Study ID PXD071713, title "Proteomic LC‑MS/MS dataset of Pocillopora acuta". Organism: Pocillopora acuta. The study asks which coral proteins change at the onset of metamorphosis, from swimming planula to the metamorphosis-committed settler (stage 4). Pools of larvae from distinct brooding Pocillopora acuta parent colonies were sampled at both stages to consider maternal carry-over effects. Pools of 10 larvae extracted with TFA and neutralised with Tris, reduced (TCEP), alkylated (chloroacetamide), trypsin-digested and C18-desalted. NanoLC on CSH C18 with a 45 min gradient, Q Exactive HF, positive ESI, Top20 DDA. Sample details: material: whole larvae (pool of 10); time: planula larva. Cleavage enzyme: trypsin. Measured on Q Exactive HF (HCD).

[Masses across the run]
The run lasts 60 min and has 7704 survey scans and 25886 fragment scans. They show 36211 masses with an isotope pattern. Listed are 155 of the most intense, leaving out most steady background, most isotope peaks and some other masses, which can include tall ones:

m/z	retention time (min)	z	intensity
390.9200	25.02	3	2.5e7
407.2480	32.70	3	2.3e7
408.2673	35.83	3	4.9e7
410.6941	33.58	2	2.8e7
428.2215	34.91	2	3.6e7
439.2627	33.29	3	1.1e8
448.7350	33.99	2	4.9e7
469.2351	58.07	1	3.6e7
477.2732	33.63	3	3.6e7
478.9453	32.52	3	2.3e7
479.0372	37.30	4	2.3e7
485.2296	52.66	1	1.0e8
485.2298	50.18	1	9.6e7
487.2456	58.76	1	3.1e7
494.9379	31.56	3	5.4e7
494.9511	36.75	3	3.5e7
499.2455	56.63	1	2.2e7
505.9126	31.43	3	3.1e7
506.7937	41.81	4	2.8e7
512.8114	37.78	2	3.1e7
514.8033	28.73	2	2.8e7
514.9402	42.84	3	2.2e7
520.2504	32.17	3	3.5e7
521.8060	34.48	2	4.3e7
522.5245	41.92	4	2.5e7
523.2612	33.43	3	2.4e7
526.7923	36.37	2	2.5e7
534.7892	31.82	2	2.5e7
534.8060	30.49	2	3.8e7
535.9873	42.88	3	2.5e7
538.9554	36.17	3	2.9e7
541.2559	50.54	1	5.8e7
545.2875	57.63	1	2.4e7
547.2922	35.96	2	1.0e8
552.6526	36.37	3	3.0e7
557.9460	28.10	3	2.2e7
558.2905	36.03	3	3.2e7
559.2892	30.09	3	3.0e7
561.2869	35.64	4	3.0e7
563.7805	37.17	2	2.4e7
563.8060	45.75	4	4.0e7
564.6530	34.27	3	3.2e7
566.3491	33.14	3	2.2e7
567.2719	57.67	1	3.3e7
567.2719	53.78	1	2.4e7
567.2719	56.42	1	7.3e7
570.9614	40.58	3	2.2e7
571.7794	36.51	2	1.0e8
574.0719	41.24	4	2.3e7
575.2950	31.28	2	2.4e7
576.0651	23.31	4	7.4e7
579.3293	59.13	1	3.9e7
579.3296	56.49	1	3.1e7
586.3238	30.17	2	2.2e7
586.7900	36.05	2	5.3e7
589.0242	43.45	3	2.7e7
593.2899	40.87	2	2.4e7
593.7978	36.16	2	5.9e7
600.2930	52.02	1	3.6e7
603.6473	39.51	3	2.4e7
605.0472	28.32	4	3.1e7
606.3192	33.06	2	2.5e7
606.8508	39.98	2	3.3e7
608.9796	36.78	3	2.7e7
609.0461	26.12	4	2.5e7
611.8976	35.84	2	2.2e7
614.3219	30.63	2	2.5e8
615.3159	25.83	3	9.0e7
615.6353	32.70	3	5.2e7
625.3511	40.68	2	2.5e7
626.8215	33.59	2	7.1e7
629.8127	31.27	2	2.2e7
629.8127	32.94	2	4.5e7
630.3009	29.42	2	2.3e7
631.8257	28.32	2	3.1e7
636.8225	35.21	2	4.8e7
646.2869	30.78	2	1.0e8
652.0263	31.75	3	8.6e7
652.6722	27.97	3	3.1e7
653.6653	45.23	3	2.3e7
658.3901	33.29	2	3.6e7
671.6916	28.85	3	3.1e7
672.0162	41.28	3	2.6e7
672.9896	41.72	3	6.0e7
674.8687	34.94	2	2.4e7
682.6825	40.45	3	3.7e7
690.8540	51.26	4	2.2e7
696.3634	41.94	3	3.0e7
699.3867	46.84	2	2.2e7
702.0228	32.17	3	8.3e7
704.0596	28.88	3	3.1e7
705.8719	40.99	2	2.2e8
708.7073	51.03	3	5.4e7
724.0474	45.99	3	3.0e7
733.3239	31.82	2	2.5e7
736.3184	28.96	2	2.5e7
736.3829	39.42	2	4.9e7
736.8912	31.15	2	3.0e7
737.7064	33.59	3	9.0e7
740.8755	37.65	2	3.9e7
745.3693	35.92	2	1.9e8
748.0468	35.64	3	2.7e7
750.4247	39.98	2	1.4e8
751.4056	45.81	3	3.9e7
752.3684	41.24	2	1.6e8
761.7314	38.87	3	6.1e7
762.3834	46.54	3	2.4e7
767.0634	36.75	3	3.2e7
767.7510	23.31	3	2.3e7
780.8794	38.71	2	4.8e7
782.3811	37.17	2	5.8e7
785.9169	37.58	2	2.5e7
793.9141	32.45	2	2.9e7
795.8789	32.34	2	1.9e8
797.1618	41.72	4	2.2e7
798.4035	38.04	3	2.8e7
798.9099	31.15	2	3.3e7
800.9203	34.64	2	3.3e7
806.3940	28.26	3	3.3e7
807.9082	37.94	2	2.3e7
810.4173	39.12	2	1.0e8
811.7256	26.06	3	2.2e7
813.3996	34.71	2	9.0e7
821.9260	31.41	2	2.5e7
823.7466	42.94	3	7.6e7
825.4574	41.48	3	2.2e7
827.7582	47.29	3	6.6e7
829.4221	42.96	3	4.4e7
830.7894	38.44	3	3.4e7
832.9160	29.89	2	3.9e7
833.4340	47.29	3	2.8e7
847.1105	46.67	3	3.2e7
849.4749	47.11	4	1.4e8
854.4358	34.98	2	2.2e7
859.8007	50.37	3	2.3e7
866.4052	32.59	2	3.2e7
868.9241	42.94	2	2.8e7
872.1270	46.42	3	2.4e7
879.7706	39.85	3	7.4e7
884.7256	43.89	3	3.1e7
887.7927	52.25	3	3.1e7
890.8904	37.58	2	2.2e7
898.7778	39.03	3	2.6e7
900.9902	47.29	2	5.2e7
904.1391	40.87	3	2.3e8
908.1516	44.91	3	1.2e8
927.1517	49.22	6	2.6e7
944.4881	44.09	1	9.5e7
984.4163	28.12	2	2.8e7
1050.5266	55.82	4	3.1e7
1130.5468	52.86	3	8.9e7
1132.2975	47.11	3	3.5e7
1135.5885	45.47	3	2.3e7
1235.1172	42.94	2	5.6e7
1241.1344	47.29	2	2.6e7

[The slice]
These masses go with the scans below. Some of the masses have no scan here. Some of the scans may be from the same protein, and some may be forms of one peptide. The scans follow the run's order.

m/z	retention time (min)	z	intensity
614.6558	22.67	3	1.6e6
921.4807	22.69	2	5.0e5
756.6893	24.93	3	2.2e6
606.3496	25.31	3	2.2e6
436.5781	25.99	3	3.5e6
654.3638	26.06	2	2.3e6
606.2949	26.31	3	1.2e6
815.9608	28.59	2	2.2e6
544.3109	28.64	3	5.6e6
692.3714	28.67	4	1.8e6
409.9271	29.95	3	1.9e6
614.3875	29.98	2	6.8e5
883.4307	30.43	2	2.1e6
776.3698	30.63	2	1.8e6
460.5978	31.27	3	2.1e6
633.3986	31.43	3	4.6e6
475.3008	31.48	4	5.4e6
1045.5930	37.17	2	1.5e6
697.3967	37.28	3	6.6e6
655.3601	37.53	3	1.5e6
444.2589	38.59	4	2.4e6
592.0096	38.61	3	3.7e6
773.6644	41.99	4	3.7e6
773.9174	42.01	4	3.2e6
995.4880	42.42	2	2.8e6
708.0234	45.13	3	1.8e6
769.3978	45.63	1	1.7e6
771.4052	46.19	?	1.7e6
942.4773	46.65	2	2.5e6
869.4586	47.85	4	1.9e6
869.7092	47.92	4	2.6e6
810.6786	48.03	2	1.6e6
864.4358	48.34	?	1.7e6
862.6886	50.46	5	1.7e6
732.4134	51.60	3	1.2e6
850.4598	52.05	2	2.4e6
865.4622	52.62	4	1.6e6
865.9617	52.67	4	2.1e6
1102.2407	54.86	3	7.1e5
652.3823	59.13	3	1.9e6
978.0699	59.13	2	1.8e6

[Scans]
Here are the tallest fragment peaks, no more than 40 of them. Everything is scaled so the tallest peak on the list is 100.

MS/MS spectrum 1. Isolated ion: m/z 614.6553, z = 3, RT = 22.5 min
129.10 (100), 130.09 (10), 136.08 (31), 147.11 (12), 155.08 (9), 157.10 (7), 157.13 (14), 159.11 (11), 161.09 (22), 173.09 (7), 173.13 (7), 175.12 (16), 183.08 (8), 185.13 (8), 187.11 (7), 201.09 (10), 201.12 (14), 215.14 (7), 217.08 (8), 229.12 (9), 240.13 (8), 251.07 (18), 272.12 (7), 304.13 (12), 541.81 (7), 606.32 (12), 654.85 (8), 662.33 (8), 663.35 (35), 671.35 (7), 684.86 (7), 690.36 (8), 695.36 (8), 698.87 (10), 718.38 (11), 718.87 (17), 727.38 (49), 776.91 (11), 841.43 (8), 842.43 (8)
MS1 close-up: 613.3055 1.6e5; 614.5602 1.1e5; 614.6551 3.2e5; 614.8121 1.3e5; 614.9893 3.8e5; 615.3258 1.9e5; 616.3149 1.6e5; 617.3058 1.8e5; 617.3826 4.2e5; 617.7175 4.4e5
Peptide: ALRKPCQTIAENAGVEAA - probable
What each peak is:
727.38	b14^2
663.35	b12^2
161.09	y2
718.87	b14-NH3^2
157.13	a2
606.32	b11^2
718.38	b14-H2O^2
776.91	b15^2
698.87	b13^2
841.43	b16^2
690.36	b13-NH3^2
185.13	b2
654.85	b12-NH3^2
272.12	y3-H2O
541.81	b10^2

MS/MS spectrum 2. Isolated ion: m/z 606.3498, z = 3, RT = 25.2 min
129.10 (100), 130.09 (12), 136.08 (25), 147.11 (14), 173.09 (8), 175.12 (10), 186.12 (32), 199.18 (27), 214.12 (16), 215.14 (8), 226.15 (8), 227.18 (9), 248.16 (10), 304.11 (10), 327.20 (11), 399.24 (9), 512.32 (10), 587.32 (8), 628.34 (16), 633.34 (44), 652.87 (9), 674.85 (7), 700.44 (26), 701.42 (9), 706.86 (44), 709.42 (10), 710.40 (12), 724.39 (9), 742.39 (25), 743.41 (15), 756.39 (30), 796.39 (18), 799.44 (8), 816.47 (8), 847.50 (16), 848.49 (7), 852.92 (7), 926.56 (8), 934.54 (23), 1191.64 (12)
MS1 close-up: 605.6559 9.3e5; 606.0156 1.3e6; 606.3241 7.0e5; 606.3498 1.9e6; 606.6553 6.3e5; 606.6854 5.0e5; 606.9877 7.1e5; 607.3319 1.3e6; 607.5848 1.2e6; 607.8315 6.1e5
Peptide: GKNVIIEQSFGGPKITK with an M+1 precursor - confident
What each peak is:
129.10	y1-H2O
186.12	b2
700.44	y7
934.54	y9
847.50	y8
147.11	y1
1191.64	y11
130.09	y1-NH3
327.20	internal-NVI
709.42	y13^2
248.16	y2
512.32	b5
652.87	y12^2
399.24	b4
587.32	b11^2

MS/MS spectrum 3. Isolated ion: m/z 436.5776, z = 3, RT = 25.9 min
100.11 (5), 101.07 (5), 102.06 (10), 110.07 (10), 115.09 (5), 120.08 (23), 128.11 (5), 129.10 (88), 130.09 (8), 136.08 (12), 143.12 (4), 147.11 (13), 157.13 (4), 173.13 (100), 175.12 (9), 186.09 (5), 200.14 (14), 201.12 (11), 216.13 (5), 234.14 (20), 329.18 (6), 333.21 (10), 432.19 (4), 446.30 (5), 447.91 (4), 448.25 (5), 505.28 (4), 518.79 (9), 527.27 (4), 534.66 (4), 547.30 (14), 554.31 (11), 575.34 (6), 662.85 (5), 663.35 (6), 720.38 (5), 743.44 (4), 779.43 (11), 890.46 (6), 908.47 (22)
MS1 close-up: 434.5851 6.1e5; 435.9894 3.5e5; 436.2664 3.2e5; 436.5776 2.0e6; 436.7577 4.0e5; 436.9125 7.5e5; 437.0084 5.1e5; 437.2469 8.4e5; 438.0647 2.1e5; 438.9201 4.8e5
Peptide: SIAKEGFEIVSK - confident
What each peak is:
173.13	a2
129.10	y1-H2O
120.08	imm. F
908.47	y8
234.14	y2
200.14	internal-AK
147.11	y1
554.31	y10^2
779.43	y7
201.12	b2
333.21	y3
102.06	imm. E
518.79	y9^2
130.09	y1-NH3
575.34	y5
329.18	internal-AKE
890.46	y8-H2O
446.30	y4
216.13	y2-H2O

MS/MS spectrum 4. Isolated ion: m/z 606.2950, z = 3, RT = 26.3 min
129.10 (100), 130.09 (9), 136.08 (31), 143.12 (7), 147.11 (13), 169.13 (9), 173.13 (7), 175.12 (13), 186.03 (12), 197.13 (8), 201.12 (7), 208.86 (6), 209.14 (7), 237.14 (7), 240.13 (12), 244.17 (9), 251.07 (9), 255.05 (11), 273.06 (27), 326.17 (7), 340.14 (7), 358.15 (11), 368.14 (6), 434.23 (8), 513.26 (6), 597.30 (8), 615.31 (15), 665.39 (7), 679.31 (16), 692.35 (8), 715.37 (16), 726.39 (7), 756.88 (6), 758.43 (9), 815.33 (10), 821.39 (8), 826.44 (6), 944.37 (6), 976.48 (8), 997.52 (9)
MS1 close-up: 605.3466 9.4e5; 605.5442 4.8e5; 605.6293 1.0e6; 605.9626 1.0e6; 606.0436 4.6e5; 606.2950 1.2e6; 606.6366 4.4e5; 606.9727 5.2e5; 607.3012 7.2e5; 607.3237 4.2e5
Peptide: KLLQM[+15.9949]AGIEDCYTSAR with an M+2 precursor - likely / KLLQ[+0.9840]M[+15.9949]AGIEDCYTSAR with an M+1 precursor - unlikely
Deamidation and a 13C precursor both add about 1 Da.
What each peak is, assuming the first:
136.08	imm. Y
175.12	y1
815.33	y7
169.13	b3-H2O^2
758.43	b7
597.30	y5
434.23	y4
944.37	y8

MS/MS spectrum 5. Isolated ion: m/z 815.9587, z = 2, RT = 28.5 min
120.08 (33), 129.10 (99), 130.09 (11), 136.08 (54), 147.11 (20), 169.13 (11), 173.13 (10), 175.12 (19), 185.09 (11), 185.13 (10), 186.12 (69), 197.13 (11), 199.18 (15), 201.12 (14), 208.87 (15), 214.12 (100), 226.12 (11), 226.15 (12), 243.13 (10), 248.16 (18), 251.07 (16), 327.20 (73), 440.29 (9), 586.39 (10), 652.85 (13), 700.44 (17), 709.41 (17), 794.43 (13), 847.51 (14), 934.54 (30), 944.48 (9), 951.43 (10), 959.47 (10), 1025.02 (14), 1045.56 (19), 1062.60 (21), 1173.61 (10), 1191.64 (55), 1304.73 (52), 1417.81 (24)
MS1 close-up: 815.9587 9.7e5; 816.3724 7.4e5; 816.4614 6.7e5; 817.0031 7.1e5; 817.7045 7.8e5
Peptide: NVIIEQSFGGPKITK - confident
What each peak is:
214.12	b2
129.10	y1-H2O
327.20	b3
186.12	a2
1191.64	y11
1304.73	y12
120.08	imm. F
934.54	y9
1417.81	y13
1062.60	y10
147.11	y1
1045.56	y10-NH3
248.16	y2
709.41	y13^2
700.44	y7
847.51	y8
652.85	y12^2
226.15	internal-PK
130.09	y1-NH3
1173.61	y11-H2O
243.13	internal-IE
586.39	y5
440.29	b4

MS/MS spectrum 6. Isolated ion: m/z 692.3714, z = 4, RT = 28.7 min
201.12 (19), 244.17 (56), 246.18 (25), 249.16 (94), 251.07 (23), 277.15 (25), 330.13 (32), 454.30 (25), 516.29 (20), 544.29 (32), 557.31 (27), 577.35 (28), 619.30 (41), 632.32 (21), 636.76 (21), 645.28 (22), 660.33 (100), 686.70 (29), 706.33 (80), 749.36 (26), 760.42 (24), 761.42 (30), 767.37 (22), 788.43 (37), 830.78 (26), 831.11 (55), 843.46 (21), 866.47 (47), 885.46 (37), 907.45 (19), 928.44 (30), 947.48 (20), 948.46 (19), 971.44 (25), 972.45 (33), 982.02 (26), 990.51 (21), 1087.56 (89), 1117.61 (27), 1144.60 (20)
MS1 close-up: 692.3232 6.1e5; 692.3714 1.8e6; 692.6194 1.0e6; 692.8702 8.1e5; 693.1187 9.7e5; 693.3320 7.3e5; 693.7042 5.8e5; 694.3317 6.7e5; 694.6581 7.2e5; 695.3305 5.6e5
Peptide: IYGAGASALYDKVEIKPSDVDKTTPK - possible
What each peak is:
249.16	a2
1087.56	y10
244.17	y2
831.11	y24^3+i
330.13	internal-DVD
544.29	y10^2
1117.61	y20^2
830.78	y24^3
982.02	y17^2
277.15	b2
990.51	y9
1144.60	y21-NH3^2

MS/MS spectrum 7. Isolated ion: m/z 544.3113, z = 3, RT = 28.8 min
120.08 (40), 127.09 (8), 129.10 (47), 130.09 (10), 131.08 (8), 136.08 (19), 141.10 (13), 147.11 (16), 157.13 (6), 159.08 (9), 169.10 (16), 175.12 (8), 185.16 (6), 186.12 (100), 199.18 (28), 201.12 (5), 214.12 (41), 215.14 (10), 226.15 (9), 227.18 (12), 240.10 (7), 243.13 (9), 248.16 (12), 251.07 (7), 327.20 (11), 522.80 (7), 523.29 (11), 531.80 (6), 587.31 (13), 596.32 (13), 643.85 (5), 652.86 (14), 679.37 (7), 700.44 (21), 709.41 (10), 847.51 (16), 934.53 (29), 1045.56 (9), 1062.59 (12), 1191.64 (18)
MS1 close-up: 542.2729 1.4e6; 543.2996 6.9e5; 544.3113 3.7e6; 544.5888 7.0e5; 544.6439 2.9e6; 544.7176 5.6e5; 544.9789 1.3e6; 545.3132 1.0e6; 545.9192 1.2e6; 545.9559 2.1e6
The same neutral mass as scan 5, at another charge and at about the same time. Shared peaks include scan 5's y2, y7, y8, y9, y10, y11, y12^2 and y13^2.
Peptide: NVIIEQSFGGPKITK - confident
What each peak is:
186.12	a2
129.10	y1-H2O
214.12	b2
120.08	imm. F
934.53	y9
199.18	internal-II-CO
700.44	y7
1191.64	y11
147.11	y1
847.51	y8
652.86	y12^2
596.32	y11^2
587.31	y11-H2O^2
227.18	internal-II
1062.59	y10
248.16	y2
523.29	y10-NH3^2
327.20	b3
215.14	internal-IT
709.41	y13^2
130.09	y1-NH3
1045.56	y10-NH3
243.13	internal-IE
226.15	internal-PK
522.80	y10-H2O^2
531.80	y10^2
643.85	y12-H2O^2

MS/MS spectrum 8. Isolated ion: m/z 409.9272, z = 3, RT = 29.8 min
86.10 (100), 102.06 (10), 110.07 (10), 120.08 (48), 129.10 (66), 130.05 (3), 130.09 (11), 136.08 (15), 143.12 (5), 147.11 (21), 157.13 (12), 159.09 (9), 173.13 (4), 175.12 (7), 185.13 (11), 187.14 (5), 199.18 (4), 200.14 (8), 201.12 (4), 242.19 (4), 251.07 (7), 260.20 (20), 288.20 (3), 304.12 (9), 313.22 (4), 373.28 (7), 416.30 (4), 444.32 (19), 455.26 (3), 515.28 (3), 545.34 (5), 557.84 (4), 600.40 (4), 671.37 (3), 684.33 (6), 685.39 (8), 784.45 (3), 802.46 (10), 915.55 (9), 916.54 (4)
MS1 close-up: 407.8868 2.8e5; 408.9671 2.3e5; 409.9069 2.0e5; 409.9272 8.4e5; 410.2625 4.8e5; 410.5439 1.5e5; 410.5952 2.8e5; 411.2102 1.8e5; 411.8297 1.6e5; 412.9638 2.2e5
Peptide: LAKLSDGVAILK - confident
What each peak is:
86.10	imm. L/I
129.10	y1-H2O
147.11	y1
260.20	y2
444.32	y4
157.13	a2
185.13	b2
130.09	y1-NH3
802.46	y8
915.55	y9
200.14	internal-AK
685.39	b7
373.28	y3
187.14	y3^2
557.84	y11^2
242.19	y2-H2O
600.40	y6
313.22	b3
201.12	internal-LS
173.13	internal-LS-CO
784.45	b8

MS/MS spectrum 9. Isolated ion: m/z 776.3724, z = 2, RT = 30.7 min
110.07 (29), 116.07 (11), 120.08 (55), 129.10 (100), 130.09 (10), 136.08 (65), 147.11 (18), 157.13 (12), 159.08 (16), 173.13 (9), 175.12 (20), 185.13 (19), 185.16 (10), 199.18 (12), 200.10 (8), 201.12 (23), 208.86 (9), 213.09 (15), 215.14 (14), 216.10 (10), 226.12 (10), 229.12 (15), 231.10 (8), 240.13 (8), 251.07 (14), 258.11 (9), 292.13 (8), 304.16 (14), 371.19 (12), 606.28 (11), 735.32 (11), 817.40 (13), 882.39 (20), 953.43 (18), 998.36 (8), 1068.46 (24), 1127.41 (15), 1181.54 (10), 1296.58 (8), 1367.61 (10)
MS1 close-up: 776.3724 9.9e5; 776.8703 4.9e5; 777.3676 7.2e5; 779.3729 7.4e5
Peptide: IAADLDAFESDQTR - probable
What each peak is:
120.08	imm. F
1068.46	y9
175.12	y1
882.39	y7
185.13	b2
953.43	y8
157.13	a2
371.19	b4
735.32	y6
606.28	y5
1367.61	y12
1181.54	y10
258.11	internal-AAD
1296.58	y11

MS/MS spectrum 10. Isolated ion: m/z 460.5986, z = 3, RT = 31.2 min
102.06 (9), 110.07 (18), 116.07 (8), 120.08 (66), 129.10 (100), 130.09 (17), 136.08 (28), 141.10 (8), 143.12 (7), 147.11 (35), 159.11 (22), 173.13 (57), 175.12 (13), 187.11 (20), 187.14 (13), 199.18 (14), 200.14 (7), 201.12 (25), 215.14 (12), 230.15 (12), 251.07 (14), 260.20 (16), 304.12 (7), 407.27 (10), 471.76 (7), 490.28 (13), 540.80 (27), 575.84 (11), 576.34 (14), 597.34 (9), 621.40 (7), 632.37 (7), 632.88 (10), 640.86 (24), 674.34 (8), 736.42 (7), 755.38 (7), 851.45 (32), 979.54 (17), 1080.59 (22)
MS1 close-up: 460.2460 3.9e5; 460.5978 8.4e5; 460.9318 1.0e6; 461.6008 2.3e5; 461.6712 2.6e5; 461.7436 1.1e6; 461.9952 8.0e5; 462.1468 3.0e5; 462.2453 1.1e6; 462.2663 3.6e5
Peptide: VSITKDDTLFLK - confident
What each peak is:
129.10	y1-H2O
120.08	imm. F
173.13	internal-SI-CO
147.11	y1
851.45	y7
540.80	y9^2
201.12	internal-SI
640.86	y11^2
159.11	a2
1080.59	y9
187.11	b2
979.54	y8
130.09	y1-NH3
260.20	y2
187.14	internal-IT-CO
490.28	y8^2
230.15	internal-TK
215.14	internal-IT
407.27	y3
597.34	y10^2
736.42	y6
621.40	y5

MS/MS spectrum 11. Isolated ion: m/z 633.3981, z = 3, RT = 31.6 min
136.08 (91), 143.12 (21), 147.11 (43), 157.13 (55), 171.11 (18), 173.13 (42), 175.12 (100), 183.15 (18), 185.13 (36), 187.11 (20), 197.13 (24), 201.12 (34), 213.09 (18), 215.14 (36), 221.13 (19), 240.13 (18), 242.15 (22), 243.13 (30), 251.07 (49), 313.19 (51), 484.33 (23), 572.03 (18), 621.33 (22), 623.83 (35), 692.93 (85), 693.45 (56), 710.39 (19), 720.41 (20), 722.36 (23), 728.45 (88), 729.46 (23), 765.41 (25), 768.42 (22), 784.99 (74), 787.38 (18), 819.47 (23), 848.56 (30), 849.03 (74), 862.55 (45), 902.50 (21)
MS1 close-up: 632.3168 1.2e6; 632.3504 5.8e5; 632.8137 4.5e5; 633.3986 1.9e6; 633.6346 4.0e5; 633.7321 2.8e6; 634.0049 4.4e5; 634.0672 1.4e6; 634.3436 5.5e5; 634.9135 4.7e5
Peptide: ALQIAPRPVAGALRPIVR - possible
What each peak is:
175.12	y1
728.45	y14-NH3^2
692.93	y13-NH3^2
849.03	y16-NH3^2
784.99	y15-NH3^2
157.13	a2
313.19	b3
185.13	b2
197.13	internal-PV
484.33	y4
242.15	internal-LQ
143.12	internal-VA-CO
572.03	y16^3
171.11	internal-VA

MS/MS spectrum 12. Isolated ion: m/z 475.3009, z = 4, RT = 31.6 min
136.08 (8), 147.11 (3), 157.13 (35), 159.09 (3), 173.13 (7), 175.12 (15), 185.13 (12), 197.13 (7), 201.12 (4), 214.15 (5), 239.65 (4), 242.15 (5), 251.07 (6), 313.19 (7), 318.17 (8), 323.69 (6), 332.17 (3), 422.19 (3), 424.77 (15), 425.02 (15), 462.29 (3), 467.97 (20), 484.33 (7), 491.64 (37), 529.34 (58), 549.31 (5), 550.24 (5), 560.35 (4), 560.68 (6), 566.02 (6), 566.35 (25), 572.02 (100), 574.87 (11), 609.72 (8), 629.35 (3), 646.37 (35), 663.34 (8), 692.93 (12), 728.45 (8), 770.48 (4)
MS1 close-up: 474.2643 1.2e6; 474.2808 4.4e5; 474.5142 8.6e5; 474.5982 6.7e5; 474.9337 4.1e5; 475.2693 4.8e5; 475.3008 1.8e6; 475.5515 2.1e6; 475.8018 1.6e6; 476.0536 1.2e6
Peptide: ALQIAPRPVAGALRPIVR - probable
What each peak is:
572.02	y16^3
529.34	y15^3
491.64	y14^3
157.13	a2
566.35	y11-NH3^2
467.97	y13^3
175.12	y1
692.93	y13-NH3^2
185.13	b2
574.87	y11^2
728.45	y14-NH3^2
609.72	y17^3
197.13	internal-PV
484.33	y4
313.19	b3
242.15	internal-LQ
214.15	internal-LQ-CO

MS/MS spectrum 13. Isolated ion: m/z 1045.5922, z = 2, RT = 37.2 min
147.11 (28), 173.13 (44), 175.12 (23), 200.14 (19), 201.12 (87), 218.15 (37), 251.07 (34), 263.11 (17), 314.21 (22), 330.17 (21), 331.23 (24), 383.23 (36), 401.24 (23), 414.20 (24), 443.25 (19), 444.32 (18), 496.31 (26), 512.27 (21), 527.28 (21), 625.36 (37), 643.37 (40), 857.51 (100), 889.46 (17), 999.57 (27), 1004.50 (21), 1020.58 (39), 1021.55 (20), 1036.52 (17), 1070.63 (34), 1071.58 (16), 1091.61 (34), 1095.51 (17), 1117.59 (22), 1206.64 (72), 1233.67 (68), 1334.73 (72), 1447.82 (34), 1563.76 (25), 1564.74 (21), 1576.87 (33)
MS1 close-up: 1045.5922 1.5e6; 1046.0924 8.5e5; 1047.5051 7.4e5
Peptide: TVISLEIKDAYPSTQLIAK - confident
What each peak is:
857.51	y8
201.12	b2
1206.64	y11
1334.73	y12
1233.67	b11
173.13	a2
643.37	b6
1020.58	y9
218.15	y2
625.36	b6-H2O
383.23	b4-H2O
1091.61	y10
1447.82	y13
1576.87	y14
147.11	y1
999.57	b9
496.31	b5-H2O
414.20	internal-PSTQ
331.23	y3
401.24	b4
314.21	b3
527.28	internal-PSTQL
330.17	internal-SLE
443.25	internal-ISLE
200.14	y2-H2O
444.32	y4

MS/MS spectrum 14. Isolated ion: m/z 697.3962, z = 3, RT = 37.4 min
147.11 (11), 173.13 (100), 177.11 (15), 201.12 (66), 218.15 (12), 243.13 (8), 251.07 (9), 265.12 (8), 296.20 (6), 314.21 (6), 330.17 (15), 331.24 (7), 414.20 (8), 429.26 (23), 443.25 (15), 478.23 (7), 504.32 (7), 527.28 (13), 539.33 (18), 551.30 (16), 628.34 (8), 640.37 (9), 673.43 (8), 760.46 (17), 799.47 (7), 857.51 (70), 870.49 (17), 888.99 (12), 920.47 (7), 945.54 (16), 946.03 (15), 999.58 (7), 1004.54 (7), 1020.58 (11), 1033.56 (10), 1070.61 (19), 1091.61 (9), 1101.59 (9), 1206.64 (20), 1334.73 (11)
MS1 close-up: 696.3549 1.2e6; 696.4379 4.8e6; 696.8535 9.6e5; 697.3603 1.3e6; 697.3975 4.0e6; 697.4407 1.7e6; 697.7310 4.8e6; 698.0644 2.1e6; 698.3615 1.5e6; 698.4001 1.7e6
Same neutral mass as scan 13, at another charge and at about the same time. The peaks in common include scan 13's y1, y2, y3, y8, y9, y10, y11 and y12.
Peptide: TVISLEIKDAYPSTQLIAK - confident
What each peak is:
173.13	a2
857.51	y8
201.12	b2
429.26	y8^2
1206.64	y11
1070.61	b10
760.46	y7
945.54	y17^2
443.25	internal-ISLE
330.17	internal-SLE
527.28	internal-PSTQL
218.15	y2
888.99	y16^2
1334.73	y12
1020.58	y9
147.11	y1
640.37	internal-PSTQLI
1091.61	y10
414.20	internal-PSTQ
243.13	internal-LE
673.43	y6
999.58	b9
478.23	internal-KDAY
331.24	y3
314.21	b3
296.20	b3-H2O

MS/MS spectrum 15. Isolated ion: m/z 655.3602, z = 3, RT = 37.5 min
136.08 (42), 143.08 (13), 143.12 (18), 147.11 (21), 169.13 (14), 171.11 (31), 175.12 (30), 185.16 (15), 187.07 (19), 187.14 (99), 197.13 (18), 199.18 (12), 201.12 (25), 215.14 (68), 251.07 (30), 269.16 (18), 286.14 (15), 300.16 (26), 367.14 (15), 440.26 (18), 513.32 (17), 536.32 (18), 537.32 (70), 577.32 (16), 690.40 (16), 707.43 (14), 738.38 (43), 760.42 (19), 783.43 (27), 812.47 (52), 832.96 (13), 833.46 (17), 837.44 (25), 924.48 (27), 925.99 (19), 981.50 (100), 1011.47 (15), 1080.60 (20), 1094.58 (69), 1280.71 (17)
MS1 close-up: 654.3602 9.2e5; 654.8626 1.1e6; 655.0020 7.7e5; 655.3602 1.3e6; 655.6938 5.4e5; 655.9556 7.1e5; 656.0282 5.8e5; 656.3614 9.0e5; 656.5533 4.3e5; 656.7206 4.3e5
Against scan 10, this peptide measures about 584.28 Da heavier. The peaks in common include that scan's y1 and y9. Moved by the same mass, divided by the ion's charge: that scan's y9^2 to 832.96 (y15^2 here).
Peptide: LGEVGEVSITKDDTLFLK - probable
What each peak is:
171.11	b2
783.43	y14^2
300.16	b3
147.11	y1
1080.60	y9
925.99	y17^2
143.12	a2
1280.71	y11
833.46	y15^2+i
690.40	y12^2
832.96	y15^2

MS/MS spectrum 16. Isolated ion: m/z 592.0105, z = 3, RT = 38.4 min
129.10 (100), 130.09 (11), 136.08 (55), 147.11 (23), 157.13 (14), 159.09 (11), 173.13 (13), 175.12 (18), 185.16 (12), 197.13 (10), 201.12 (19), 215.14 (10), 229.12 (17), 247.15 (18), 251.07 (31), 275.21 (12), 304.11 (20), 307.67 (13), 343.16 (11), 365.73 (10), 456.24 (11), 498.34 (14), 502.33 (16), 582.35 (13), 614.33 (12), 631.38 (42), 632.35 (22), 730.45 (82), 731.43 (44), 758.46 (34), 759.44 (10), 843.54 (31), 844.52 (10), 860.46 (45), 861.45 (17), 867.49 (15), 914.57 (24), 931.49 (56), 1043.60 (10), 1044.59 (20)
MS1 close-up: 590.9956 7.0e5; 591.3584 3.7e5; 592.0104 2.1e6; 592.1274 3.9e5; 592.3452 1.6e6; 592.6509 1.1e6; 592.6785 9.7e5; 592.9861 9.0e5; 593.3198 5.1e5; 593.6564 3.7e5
Peptide: KGVM(ox)LSVEAIVENLKK - confident
What each peak is:
129.10	y1-H2O
730.45	y6
931.49	b9
860.46	b8
631.38	y5
843.54	y7
914.57	y8
147.11	y1
632.35	b6
1044.59	b10
201.12	internal-LS
229.12	internal-VE
502.33	y4
867.49	b9-CH4SO
173.13	internal-LS-CO
307.67	b6-H2O^2
614.33	b6-H2O
275.21	y2
456.24	internal-IVEN
130.09	y1-NH3
343.16	internal-VEN
1043.60	y9
365.73	y6^2

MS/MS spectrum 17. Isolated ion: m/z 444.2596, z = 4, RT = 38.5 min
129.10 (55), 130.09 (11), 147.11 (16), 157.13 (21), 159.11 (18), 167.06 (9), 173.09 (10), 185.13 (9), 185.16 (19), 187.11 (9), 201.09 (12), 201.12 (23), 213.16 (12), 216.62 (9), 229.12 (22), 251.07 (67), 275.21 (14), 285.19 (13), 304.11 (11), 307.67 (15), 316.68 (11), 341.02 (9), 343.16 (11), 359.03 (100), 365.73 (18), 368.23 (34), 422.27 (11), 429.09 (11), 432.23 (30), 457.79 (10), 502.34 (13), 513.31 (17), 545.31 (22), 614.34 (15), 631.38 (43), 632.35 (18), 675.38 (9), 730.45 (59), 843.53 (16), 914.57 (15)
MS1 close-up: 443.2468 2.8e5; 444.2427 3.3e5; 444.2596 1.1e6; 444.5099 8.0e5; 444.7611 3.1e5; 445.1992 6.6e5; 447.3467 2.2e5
Same neutral mass as scan 16, in a different charge state and at about the same time. Shared peaks include scan 16's y1, y2, y4, y5, y6, y6^2, y7 and y8.
Peptide: KGVM(ox)LSVEAIVENLKK - confident
What each peak is:
730.45	y6
129.10	y1-H2O
631.38	y5
368.23	b4-CH4SO
432.23	b4
201.12	internal-LS
229.12	internal-VE
545.31	b5
157.13	internal-AI-CO
185.16	internal-IV-CO
159.11	internal-SV-CO
365.73	y6^2
632.35	b6
513.31	y9-H2O^2
147.11	y1
843.53	y7
914.57	y8
614.34	b6-H2O
307.67	b6-H2O^2
275.21	y2
285.19	b3
502.34	y4
213.16	internal-IV
201.09	internal-EA
130.09	y1-NH3
343.16	internal-VEN
316.68	b6^2
422.27	y7^2
173.09	internal-EA-CO
457.79	y8^2
216.62	b4^2
185.13	internal-AI
187.11	internal-SV

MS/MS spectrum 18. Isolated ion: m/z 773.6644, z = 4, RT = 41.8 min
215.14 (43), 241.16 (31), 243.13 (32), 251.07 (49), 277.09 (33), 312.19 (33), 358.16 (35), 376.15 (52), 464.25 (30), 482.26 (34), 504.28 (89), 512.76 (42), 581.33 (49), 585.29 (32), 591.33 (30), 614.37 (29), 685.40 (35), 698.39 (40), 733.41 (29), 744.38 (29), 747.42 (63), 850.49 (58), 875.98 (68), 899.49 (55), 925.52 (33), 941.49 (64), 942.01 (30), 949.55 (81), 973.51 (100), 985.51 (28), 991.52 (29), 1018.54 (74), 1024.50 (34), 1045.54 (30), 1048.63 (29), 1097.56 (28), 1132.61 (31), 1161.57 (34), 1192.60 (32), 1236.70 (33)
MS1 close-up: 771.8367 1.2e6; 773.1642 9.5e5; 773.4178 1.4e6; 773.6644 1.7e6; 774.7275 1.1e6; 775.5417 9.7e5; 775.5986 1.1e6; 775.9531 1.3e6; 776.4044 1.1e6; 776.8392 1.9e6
Peptide: LEDVQIQDLGEVGEVSITKDDTLFLKGK with an M+2 precursor - probable
What each peak is:
1018.54	y19^2
875.98	y16^2
215.14	a2
358.16	b3
925.52	y17^2
243.13	b2
585.29	b5
1132.61	y21^2
733.41	y13^2

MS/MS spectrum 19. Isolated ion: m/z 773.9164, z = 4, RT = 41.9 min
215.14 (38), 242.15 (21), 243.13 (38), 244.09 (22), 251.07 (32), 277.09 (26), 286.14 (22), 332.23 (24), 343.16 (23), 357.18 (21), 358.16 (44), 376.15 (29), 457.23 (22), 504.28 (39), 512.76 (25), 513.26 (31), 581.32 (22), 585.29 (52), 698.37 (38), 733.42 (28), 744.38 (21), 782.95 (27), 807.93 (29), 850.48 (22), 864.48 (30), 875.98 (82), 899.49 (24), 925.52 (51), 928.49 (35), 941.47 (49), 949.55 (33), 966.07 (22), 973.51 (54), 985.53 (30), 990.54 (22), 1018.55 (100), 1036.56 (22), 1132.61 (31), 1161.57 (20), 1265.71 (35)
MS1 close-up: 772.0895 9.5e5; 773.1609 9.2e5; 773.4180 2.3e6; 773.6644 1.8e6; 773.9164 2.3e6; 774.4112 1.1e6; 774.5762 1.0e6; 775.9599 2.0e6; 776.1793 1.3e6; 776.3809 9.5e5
Peptide: LEDVQIQDLGEVGEVSITKDDTLFLKGK with an M+3 precursor - confident
What each peak is:
1018.55	y19^2
875.98	y16^2
585.29	b5
925.52	y17^2
941.47	b8
358.16	b3
215.14	a2
698.37	b6
243.13	b2
1265.71	y11
1132.61	y21^2
733.42	y13^2
782.95	y14^2
332.23	y3
343.16	internal-DVQ
244.09	internal-QD
457.23	b4
286.14	internal-DLG
1036.56	y9
242.15	internal-QI
357.18	internal-IQD

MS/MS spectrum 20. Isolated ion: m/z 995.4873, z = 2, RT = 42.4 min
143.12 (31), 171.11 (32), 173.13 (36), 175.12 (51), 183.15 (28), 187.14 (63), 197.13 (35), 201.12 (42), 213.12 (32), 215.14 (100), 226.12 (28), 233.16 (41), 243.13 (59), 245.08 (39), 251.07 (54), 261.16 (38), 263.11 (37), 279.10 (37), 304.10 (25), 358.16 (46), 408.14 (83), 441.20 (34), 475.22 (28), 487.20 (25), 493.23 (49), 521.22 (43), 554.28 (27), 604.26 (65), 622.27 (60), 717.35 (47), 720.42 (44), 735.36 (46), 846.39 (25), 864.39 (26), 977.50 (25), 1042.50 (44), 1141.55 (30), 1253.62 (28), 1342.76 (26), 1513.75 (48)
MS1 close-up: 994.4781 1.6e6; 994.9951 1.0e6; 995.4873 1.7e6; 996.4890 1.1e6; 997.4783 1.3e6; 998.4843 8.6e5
Peptide: TLYDELELIEGM(ox)KFDR with an M+2 precursor - probable
What each peak is:
215.14	b2
408.14	internal-YDE
604.26	b5-H2O
187.14	a2
622.27	b5
243.13	internal-EL
175.12	y1
493.23	b4
717.35	b6-H2O
735.36	b6
358.16	internal-DEL
521.22	internal-LYDE
245.08	internal-DE
279.10	internal-YD
197.13	b2-H2O
475.22	b4-H2O
1253.62	y10
554.28	y9-NH3^2
864.39	b7
487.20	internal-DELE
977.50	b8
846.39	b7-H2O

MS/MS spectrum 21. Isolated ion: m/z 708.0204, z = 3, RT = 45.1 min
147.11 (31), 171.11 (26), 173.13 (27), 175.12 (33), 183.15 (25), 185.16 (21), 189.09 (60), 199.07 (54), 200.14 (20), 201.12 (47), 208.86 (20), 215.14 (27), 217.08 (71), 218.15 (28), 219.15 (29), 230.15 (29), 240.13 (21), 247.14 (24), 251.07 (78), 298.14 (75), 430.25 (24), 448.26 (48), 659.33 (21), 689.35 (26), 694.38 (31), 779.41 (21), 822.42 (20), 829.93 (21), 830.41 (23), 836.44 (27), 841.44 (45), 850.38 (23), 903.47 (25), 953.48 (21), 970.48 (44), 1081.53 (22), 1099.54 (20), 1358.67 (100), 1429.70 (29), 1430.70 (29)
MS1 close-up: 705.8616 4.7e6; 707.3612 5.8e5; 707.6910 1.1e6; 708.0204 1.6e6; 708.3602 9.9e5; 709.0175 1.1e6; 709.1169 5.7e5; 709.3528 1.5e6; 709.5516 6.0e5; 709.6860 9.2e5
Peptide: DTVFTKAPYQEFTDFLAK with an M+1 precursor - confident
What each peak is:
1358.67	y11
298.14	b3-H2O
217.08	b2
189.09	a2
199.07	b2-H2O
448.26	internal-FTKA
201.12	y2-NH3
841.44	y7
970.48	y8
694.38	y6
147.11	y1
1430.70	y12+i
230.15	internal-TK
1429.70	y12
219.15	internal-VF-CO
218.15	y2
903.47	y15^2
247.14	internal-VF
1081.53	y9-NH3
829.93	y14^2
779.41	y13^2
200.14	y2-H2O

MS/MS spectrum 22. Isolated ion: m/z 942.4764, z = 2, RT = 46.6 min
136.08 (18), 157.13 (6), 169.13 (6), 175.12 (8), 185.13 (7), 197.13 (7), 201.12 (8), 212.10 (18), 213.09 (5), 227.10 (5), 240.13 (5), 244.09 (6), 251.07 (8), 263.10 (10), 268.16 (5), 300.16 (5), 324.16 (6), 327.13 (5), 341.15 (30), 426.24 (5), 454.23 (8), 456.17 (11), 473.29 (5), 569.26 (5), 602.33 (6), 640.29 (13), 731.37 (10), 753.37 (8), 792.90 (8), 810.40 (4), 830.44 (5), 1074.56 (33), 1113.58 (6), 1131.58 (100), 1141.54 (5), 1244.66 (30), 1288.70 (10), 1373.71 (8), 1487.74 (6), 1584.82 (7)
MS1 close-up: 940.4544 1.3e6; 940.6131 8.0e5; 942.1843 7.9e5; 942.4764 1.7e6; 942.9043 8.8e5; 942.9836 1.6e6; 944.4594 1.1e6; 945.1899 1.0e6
Peptide: ALDPNEIGPFVEELANR - confident
What each peak is:
1131.58	y10
1074.56	y9
1244.66	y11
341.15	internal-PNE
212.10	internal-PN
640.29	b6
456.17	internal-DPNE
731.37	y6
1373.71	y12
753.37	b7
792.90	y14^2
175.12	y1
454.23	internal-PNEI
1584.82	y14
185.13	b2
157.13	a2
602.33	y5
244.09	internal-NE
1113.58	y10-H2O
1487.74	y13
268.16	internal-IGP
830.44	y7
473.29	y4
300.16	b3
213.09	internal-DP
327.13	internal-DPN
810.40	b8

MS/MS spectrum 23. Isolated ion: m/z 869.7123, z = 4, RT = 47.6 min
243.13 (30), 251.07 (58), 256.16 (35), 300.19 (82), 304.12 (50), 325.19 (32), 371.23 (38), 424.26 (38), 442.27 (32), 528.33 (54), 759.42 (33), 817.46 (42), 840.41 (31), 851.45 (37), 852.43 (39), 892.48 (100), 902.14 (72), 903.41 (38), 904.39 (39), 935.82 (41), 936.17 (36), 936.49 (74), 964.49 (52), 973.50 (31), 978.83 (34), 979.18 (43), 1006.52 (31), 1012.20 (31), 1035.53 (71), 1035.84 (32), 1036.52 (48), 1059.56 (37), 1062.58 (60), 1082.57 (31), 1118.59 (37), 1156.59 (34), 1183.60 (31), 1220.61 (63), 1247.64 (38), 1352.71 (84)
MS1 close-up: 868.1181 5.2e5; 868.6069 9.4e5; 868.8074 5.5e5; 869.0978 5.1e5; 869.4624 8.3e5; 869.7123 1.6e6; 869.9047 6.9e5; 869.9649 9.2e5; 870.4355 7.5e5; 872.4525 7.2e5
Peptide: SVLAAVETPIEEGLKIEAYQLGQAM(ox)STTPGAKR with an M+1 precursor - probable
What each peak is:
1352.71	y25^2
300.19	b3
902.14	y25^3
1035.53	y10
1220.61	y12
1062.58	b20-H2O^2
528.33	y5
964.49	y9
817.46	y8
935.82	y26^3
371.23	b4
1247.64	y23^2
424.26	b5-H2O
1118.59	y21^2
256.16	internal-LAA
978.83	y27^3
442.27	b5
243.13	internal-IE

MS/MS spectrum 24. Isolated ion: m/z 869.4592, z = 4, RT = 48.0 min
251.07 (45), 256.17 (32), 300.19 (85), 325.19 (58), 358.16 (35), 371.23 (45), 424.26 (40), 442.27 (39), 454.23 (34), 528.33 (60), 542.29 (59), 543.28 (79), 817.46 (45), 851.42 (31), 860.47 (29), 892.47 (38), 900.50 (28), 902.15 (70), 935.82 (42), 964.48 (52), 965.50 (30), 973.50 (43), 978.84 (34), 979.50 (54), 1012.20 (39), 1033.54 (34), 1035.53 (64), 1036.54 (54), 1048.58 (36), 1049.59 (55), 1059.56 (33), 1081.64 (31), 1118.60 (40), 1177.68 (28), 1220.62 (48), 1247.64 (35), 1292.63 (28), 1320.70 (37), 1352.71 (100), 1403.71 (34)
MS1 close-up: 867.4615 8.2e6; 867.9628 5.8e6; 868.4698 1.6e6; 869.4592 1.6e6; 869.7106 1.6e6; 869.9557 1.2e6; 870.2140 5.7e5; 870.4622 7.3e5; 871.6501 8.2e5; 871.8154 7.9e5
Peptide: SVLAAVETPIEEGLKIEAYQLGQAM(ox)STTPGAKR - probable
What each peak is:
1352.71	y25^2
300.19	b3
902.15	y25^3
1035.53	y10
528.33	y5
964.48	y9
1220.62	y12
817.46	y8
371.23	b4
935.82	y26^3
424.26	b5-H2O
1118.60	y21^2
442.27	b5
1320.70	b25-H2O^2
1247.64	y23^2
978.84	y27^3
1033.54	y19^2
256.17	internal-LAA

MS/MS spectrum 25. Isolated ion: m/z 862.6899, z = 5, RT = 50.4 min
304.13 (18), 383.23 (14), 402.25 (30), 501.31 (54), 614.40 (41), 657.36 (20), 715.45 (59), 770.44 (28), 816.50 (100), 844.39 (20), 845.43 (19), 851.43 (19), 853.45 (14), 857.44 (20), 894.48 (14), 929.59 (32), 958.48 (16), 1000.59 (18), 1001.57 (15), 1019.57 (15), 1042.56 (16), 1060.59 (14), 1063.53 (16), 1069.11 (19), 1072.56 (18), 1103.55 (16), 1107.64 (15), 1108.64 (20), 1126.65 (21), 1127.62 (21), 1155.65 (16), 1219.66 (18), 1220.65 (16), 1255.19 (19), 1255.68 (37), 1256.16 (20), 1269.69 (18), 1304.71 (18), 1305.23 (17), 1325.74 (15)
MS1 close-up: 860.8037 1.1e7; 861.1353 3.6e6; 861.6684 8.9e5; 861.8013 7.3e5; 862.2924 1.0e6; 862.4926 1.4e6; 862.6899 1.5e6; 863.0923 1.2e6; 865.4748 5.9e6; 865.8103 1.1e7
Peptide: ISSIQQIVPALELANAHRKPLVIVAEDVDGEALTTLVLNR with an M+3 precursor - possible / ISSIQQIVPALELAN(deam)AHRKPLVIVAEDVDGEALTTLVLNR with an M+2 precursor - unlikely
Deamidation and a 13C precursor both add about 1 Da.
What each peak is, assuming the first:
816.50	y7
715.45	y6
501.31	y4
614.40	y5
929.59	y8
402.25	y3
770.44	b7
657.36	b6
1019.57	b10-H2O
383.23	b4-H2O

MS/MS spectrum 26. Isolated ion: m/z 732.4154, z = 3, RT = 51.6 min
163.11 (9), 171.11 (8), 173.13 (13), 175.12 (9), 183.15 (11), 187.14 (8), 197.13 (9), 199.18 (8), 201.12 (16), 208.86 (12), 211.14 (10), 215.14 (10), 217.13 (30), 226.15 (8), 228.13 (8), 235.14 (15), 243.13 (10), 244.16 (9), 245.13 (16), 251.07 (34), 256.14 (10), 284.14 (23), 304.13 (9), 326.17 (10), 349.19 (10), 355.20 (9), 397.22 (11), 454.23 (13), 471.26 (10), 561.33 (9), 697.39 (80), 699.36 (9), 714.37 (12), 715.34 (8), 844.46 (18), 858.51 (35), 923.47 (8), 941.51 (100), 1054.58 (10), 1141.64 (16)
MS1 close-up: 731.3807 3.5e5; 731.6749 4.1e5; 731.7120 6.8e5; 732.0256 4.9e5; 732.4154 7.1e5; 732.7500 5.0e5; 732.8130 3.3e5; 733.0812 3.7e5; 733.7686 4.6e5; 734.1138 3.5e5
Peptide: VYGKLPSLPWLPFPLDQPK - probable
What each peak is:
941.51	y8
697.39	y6
858.51	b8
284.14	internal-PW
844.46	y7
245.13	b2-H2O
1141.64	b10
201.12	internal-SL
235.14	a2
454.23	internal-PLDQ
173.13	internal-SL-CO
183.15	internal-LP-CO
397.22	internal-LPW
471.26	y8^2
1054.58	y9
326.17	internal-PLD
211.14	internal-LP
256.14	internal-PW-CO
349.19	y6^2
355.20	y3-NH3
244.16	y2
561.33	b5
226.15	y2-H2O

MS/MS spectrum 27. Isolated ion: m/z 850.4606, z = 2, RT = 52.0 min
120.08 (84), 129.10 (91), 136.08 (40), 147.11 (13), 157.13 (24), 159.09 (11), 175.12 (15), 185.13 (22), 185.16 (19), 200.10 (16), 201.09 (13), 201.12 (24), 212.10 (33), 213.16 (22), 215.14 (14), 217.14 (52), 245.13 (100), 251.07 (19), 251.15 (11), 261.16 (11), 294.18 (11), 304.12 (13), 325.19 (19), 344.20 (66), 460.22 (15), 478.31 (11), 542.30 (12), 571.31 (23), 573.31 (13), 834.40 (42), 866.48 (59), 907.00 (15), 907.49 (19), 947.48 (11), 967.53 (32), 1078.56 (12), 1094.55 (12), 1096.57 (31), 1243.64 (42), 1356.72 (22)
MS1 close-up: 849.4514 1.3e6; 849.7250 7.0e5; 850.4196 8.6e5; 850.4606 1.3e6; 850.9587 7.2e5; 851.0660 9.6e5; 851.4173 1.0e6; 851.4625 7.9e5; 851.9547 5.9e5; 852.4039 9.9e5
Peptide: MLVLFETPAGYAIFK - confident
What each peak is:
245.13	b2
129.10	y1-H2O
120.08	imm. F
344.20	b3
866.48	y8
217.14	a2
1243.64	y11
136.08	imm. Y
967.53	y9
1096.57	y10
157.13	internal-AI-CO
1356.72	y12
213.16	internal-LV
185.13	internal-AI
185.16	internal-LV-CO
460.22	internal-PAGYA
573.31	internal-PAGYAI
147.11	y1
1078.56	y10-H2O
261.16	internal-LF
294.18	y2
478.31	y4

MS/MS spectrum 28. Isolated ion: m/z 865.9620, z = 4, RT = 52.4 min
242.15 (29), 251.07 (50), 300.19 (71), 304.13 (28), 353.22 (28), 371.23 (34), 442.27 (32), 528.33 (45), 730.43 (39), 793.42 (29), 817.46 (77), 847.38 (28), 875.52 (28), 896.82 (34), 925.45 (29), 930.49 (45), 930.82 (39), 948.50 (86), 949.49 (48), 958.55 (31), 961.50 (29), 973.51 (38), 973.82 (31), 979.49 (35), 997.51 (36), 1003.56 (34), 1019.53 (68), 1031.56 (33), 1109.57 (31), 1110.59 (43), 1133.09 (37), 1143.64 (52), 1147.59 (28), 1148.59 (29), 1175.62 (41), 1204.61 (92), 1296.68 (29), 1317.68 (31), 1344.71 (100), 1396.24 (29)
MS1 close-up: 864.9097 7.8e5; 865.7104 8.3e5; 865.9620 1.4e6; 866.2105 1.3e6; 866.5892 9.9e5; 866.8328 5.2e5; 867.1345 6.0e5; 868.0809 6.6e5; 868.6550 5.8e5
Peptide: SVLAAVETPIEEGLKIEAYQLGQAMSTTPGAKR with an M+2 precursor - confident
What each peak is:
1344.71	y25^2
1204.61	y12
948.50	y9
817.46	y8
300.19	b3
1019.53	y10
528.33	y5
930.49	y26^3
1110.59	b11
730.43	y7
973.51	y27^3
371.23	b4
896.82	y25^3
442.27	b5
1317.68	y13
961.50	y18^2
1148.59	y11+i
1296.68	b13
242.15	internal-QL
1147.59	y11
353.22	b4-H2O

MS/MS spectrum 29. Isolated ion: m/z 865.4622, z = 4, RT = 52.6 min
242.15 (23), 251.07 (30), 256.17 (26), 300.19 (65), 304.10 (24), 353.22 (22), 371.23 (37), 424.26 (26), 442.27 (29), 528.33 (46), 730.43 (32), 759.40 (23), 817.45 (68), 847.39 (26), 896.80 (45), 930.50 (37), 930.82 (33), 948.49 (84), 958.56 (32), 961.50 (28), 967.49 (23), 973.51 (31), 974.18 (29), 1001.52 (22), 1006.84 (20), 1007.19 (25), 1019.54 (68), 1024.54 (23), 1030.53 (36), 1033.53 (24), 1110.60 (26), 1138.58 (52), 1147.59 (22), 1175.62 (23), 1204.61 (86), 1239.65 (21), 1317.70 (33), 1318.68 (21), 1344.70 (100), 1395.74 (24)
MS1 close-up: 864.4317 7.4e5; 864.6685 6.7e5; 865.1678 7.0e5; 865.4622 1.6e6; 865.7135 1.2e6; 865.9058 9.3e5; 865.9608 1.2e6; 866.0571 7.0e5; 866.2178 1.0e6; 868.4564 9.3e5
Against scan 24, the neutral mass is about 15.99 Da lighter. The peaks in common include that scan's b3, b4, b5, y5 and y8. Shifted by that mass, divided by the ion's charge: scan 24's y9 to 948.49, y10 to 1019.54, y12 to 1204.61, y25^2 to 1344.70, y25^3 to 896.80.
Peptide: SVLAAVETPIEEGLKIEAYQLGQAMSTTPGAKR - confident
What each peak is:
1344.70	y25^2
1204.61	y12
948.49	y9
817.45	y8
1019.54	y10
300.19	b3
528.33	y5
896.80	y25^3
371.23	b4
930.50	y26^3
1317.70	y13
730.43	y7
973.51	y27^3
442.27	b5
961.50	y18^2
1110.60	b11
424.26	b5-H2O
256.17	internal-LAA
242.15	internal-QL
1147.59	y11
353.22	b4-H2O
1001.52	y10-H2O
1239.65	b12

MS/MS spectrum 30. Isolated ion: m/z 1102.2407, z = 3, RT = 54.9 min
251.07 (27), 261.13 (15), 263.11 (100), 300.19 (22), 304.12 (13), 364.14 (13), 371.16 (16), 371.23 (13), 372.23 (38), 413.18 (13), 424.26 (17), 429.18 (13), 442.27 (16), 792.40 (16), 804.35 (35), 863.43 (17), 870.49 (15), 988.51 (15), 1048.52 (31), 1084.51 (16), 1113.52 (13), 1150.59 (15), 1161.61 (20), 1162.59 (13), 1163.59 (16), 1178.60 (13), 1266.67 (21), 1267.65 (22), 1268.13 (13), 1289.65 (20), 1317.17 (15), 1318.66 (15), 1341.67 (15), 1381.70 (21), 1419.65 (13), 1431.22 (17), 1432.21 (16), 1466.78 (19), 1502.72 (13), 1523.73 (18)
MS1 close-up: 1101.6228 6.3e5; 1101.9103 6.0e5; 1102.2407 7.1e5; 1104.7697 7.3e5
Peptide: SVLAAVETPIEEGLKIEAYQLGQAMSTTPGAK with an M+2 precursor - probable
What each peak is:
372.23	y4
1048.52	y11
300.19	b3
1266.67	y24^2
1381.70	y26^2
1161.61	y12
1289.65	y13
1523.73	y15
863.43	y9
1431.22	y27^2
424.26	b5-H2O
442.27	b5
792.40	y8
1317.17	y25^2
371.23	b4

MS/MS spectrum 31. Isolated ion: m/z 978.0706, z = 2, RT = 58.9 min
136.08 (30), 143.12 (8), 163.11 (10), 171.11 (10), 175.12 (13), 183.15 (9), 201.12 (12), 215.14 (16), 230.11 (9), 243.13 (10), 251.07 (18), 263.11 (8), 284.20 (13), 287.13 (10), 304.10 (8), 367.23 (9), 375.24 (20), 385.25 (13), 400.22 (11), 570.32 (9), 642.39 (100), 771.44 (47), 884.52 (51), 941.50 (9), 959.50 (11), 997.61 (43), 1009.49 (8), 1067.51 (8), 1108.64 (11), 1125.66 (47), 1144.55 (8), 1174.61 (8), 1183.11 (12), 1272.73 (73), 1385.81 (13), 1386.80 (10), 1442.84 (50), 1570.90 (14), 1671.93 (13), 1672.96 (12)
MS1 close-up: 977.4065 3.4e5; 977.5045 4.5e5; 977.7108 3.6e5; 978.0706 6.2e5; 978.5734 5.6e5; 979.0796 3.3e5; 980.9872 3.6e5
Peptide: GLITQGLFQLLEPAVSIR - confident
What each peak is:
642.39	y6
1272.73	y11
884.52	y8
1442.84	y13
1125.66	y10
771.44	y7
997.61	y9
375.24	y3
215.14	internal-IT
1570.90	y14
284.20	b3
385.25	b4
1385.81	y12
175.12	y1
201.12	internal-SI
400.22	internal-ITQG
1108.64	y10-NH3
171.11	b2
287.13	internal-TQG
243.13	internal-LE
570.32	b6
230.11	internal-TQ
367.23	b4-H2O
143.12	a2

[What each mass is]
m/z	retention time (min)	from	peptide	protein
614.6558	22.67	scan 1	ALRKPCQTIAENAGVEAA	Heat shock protein 60 (A0A3M6UV95)
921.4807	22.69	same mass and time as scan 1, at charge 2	ALRKPCQTIAENAGVEAA	Heat shock protein 60 (A0A3M6UV95)
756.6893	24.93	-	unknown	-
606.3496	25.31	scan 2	GKNVIIEQSFGGPKITK with an M+1 precursor	Heat shock protein 60 (A0A3M6UV95)
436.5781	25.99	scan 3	SIAKEGFEIVSK	Heat shock protein 60 (A0A3M6UV95)
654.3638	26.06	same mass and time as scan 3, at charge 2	SIAKEGFEIVSK	Heat shock protein 60 (A0A3M6UV95)
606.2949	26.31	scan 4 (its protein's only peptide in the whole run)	KLLQM[+15.9949]AGIEDCYTSAR with an M+2 precursor (uncertain)	Small ribosomal subunit protein uS5 (A0A3M6TJ54) (rests on one peptide)
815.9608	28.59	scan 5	NVIIEQSFGGPKITK	Heat shock protein 60 (A0A3M6UV95)
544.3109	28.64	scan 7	NVIIEQSFGGPKITK	Heat shock protein 60 (A0A3M6UV95)
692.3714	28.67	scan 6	IYGAGASALYDKVEIKPSDVDKTTPK (uncertain)	ATP synthase subunit gamma (A0AAU9Y2A7), if the peptide is right
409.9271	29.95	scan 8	LAKLSDGVAILK	Heat shock protein 60 (A0A3M6UV95)
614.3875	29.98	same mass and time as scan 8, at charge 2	LAKLSDGVAILK	Heat shock protein 60 (A0A3M6UV95)
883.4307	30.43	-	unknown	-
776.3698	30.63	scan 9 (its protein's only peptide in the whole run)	IAADLDAFESDQTR	U5 small nuclear ribonucleoprotein 200 kDa helicase (A0AAU9X7Z4) (rests on one peptide)
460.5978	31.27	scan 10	VSITKDDTLFLK	Heat shock protein 60 (A0A3M6UV95)
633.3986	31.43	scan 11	ALQIAPRPVAGALRPIVR (uncertain)	60S ribosomal protein L13 (A0A3M6UBV1), if the peptide is right
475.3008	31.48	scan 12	ALQIAPRPVAGALRPIVR	60S ribosomal protein L13 (A0A3M6UBV1)
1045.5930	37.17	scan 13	TVISLEIKDAYPSTQLIAK	MD-2-related lipid-recognition domain-containing protein (A0A3M6V4C5)
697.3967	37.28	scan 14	TVISLEIKDAYPSTQLIAK	MD-2-related lipid-recognition domain-containing protein (A0A3M6V4C5)
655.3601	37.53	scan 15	LGEVGEVSITKDDTLFLK	Heat shock protein 60 (A0A3M6UV95)
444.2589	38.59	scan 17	KGVM(ox)LSVEAIVENLKK	Heat shock protein 60 (A0A3M6UV95)
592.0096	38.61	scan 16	KGVM(ox)LSVEAIVENLKK	Heat shock protein 60 (A0A3M6UV95)
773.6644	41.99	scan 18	LEDVQIQDLGEVGEVSITKDDTLFLKGK with an M+2 precursor	Heat shock protein 60 (A0A3M6UV95)
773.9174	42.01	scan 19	LEDVQIQDLGEVGEVSITKDDTLFLKGK with an M+3 precursor	Heat shock protein 60 (A0A3M6UV95)
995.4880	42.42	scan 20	TLYDELELIEGM(ox)KFDR with an M+2 precursor	Heat shock protein 60 (A0A3M6UV95)
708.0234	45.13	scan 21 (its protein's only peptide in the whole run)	DTVFTKAPYQEFTDFLAK with an M+1 precursor	Small ribosomal subunit protein uS5 (A0A3M6TJ54) (rests on one peptide)
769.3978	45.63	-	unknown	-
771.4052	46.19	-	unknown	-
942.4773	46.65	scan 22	ALDPNEIGPFVEELANR	Enoyl-CoA hydratase (A0A3M6UXN0)
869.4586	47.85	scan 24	SVLAAVETPIEEGLKIEAYQLGQAM(ox)STTPGAKR	Enoyl-CoA hydratase (A0A3M6UXN0)
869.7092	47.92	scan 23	SVLAAVETPIEEGLKIEAYQLGQAM(ox)STTPGAKR with an M+1 precursor	Enoyl-CoA hydratase (A0A3M6UXN0)
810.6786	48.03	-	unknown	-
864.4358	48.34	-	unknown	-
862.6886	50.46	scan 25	ISSIQQIVPALELANAHRKPLVIVAEDVDGEALTTLVLNR with an M+3 precursor (uncertain)	Heat shock protein 60 (A0A3M6UV95), if the peptide is right
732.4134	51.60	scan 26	VYGKLPSLPWLPFPLDQPK	MD-2-related lipid-recognition domain-containing protein (A0A3M6V4C5)
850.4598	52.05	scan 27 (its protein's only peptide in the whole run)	MLVLFETPAGYAIFK	Nucleolar protein 58 (A0A3M6UHB3) (rests on one peptide)
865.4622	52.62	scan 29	SVLAAVETPIEEGLKIEAYQLGQAMSTTPGAKR	Enoyl-CoA hydratase (A0A3M6UXN0)
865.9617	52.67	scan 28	SVLAAVETPIEEGLKIEAYQLGQAMSTTPGAKR with an M+2 precursor	Enoyl-CoA hydratase (A0A3M6UXN0)
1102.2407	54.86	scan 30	SVLAAVETPIEEGLKIEAYQLGQAMSTTPGAK with an M+2 precursor	Enoyl-CoA hydratase (A0A3M6UXN0)
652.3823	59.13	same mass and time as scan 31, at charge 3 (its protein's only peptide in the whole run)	GLITQGLFQLLEPAVSIR	V-type proton ATPase subunit E (A0A3M6TTL5) (rests on one peptide)
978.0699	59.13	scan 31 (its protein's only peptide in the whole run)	GLITQGLFQLLEPAVSIR	V-type proton ATPase subunit E (A0A3M6TTL5) (rests on one peptide)

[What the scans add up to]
- Scans 1, 2, 3, 5, 7, 8, 10, 15, 16, 17, 18, 19 and 20: 10 peptides of Heat shock protein 60 (pdam_00005769, A0A3M6UV95, Pocillopora damicornis). These scans cover residues 69-85, 132-143, 152-167, 216-231, 344-371, 404-415 and 481-498 of its 591 residues. Scan 25 may belong here too.
- Scans 4 and 21: 2 peptides of Small ribosomal subunit protein uS5 (pdam_00021718, A0A3M6TJ54, Pocillopora damicornis). These scans cover residues 197-212 and 243-260 of its 276 residues.
- Scans 13, 14 and 26: 2 peptides of MD-2-related lipid-recognition domain-containing protein (pdam_00014288, A0A3M6V4C5, Pocillopora damicornis). These scans cover residues 82-100 and 119-137 of its 167 residues.
- Scans 22, 23, 24, 28, 29 and 30: 3 peptides of Enoyl-CoA hydratase (pdam_00019695, A0A3M6UXN0, Pocillopora damicornis). These scans cover residues 187-203 and 218-250 of its 280 residues.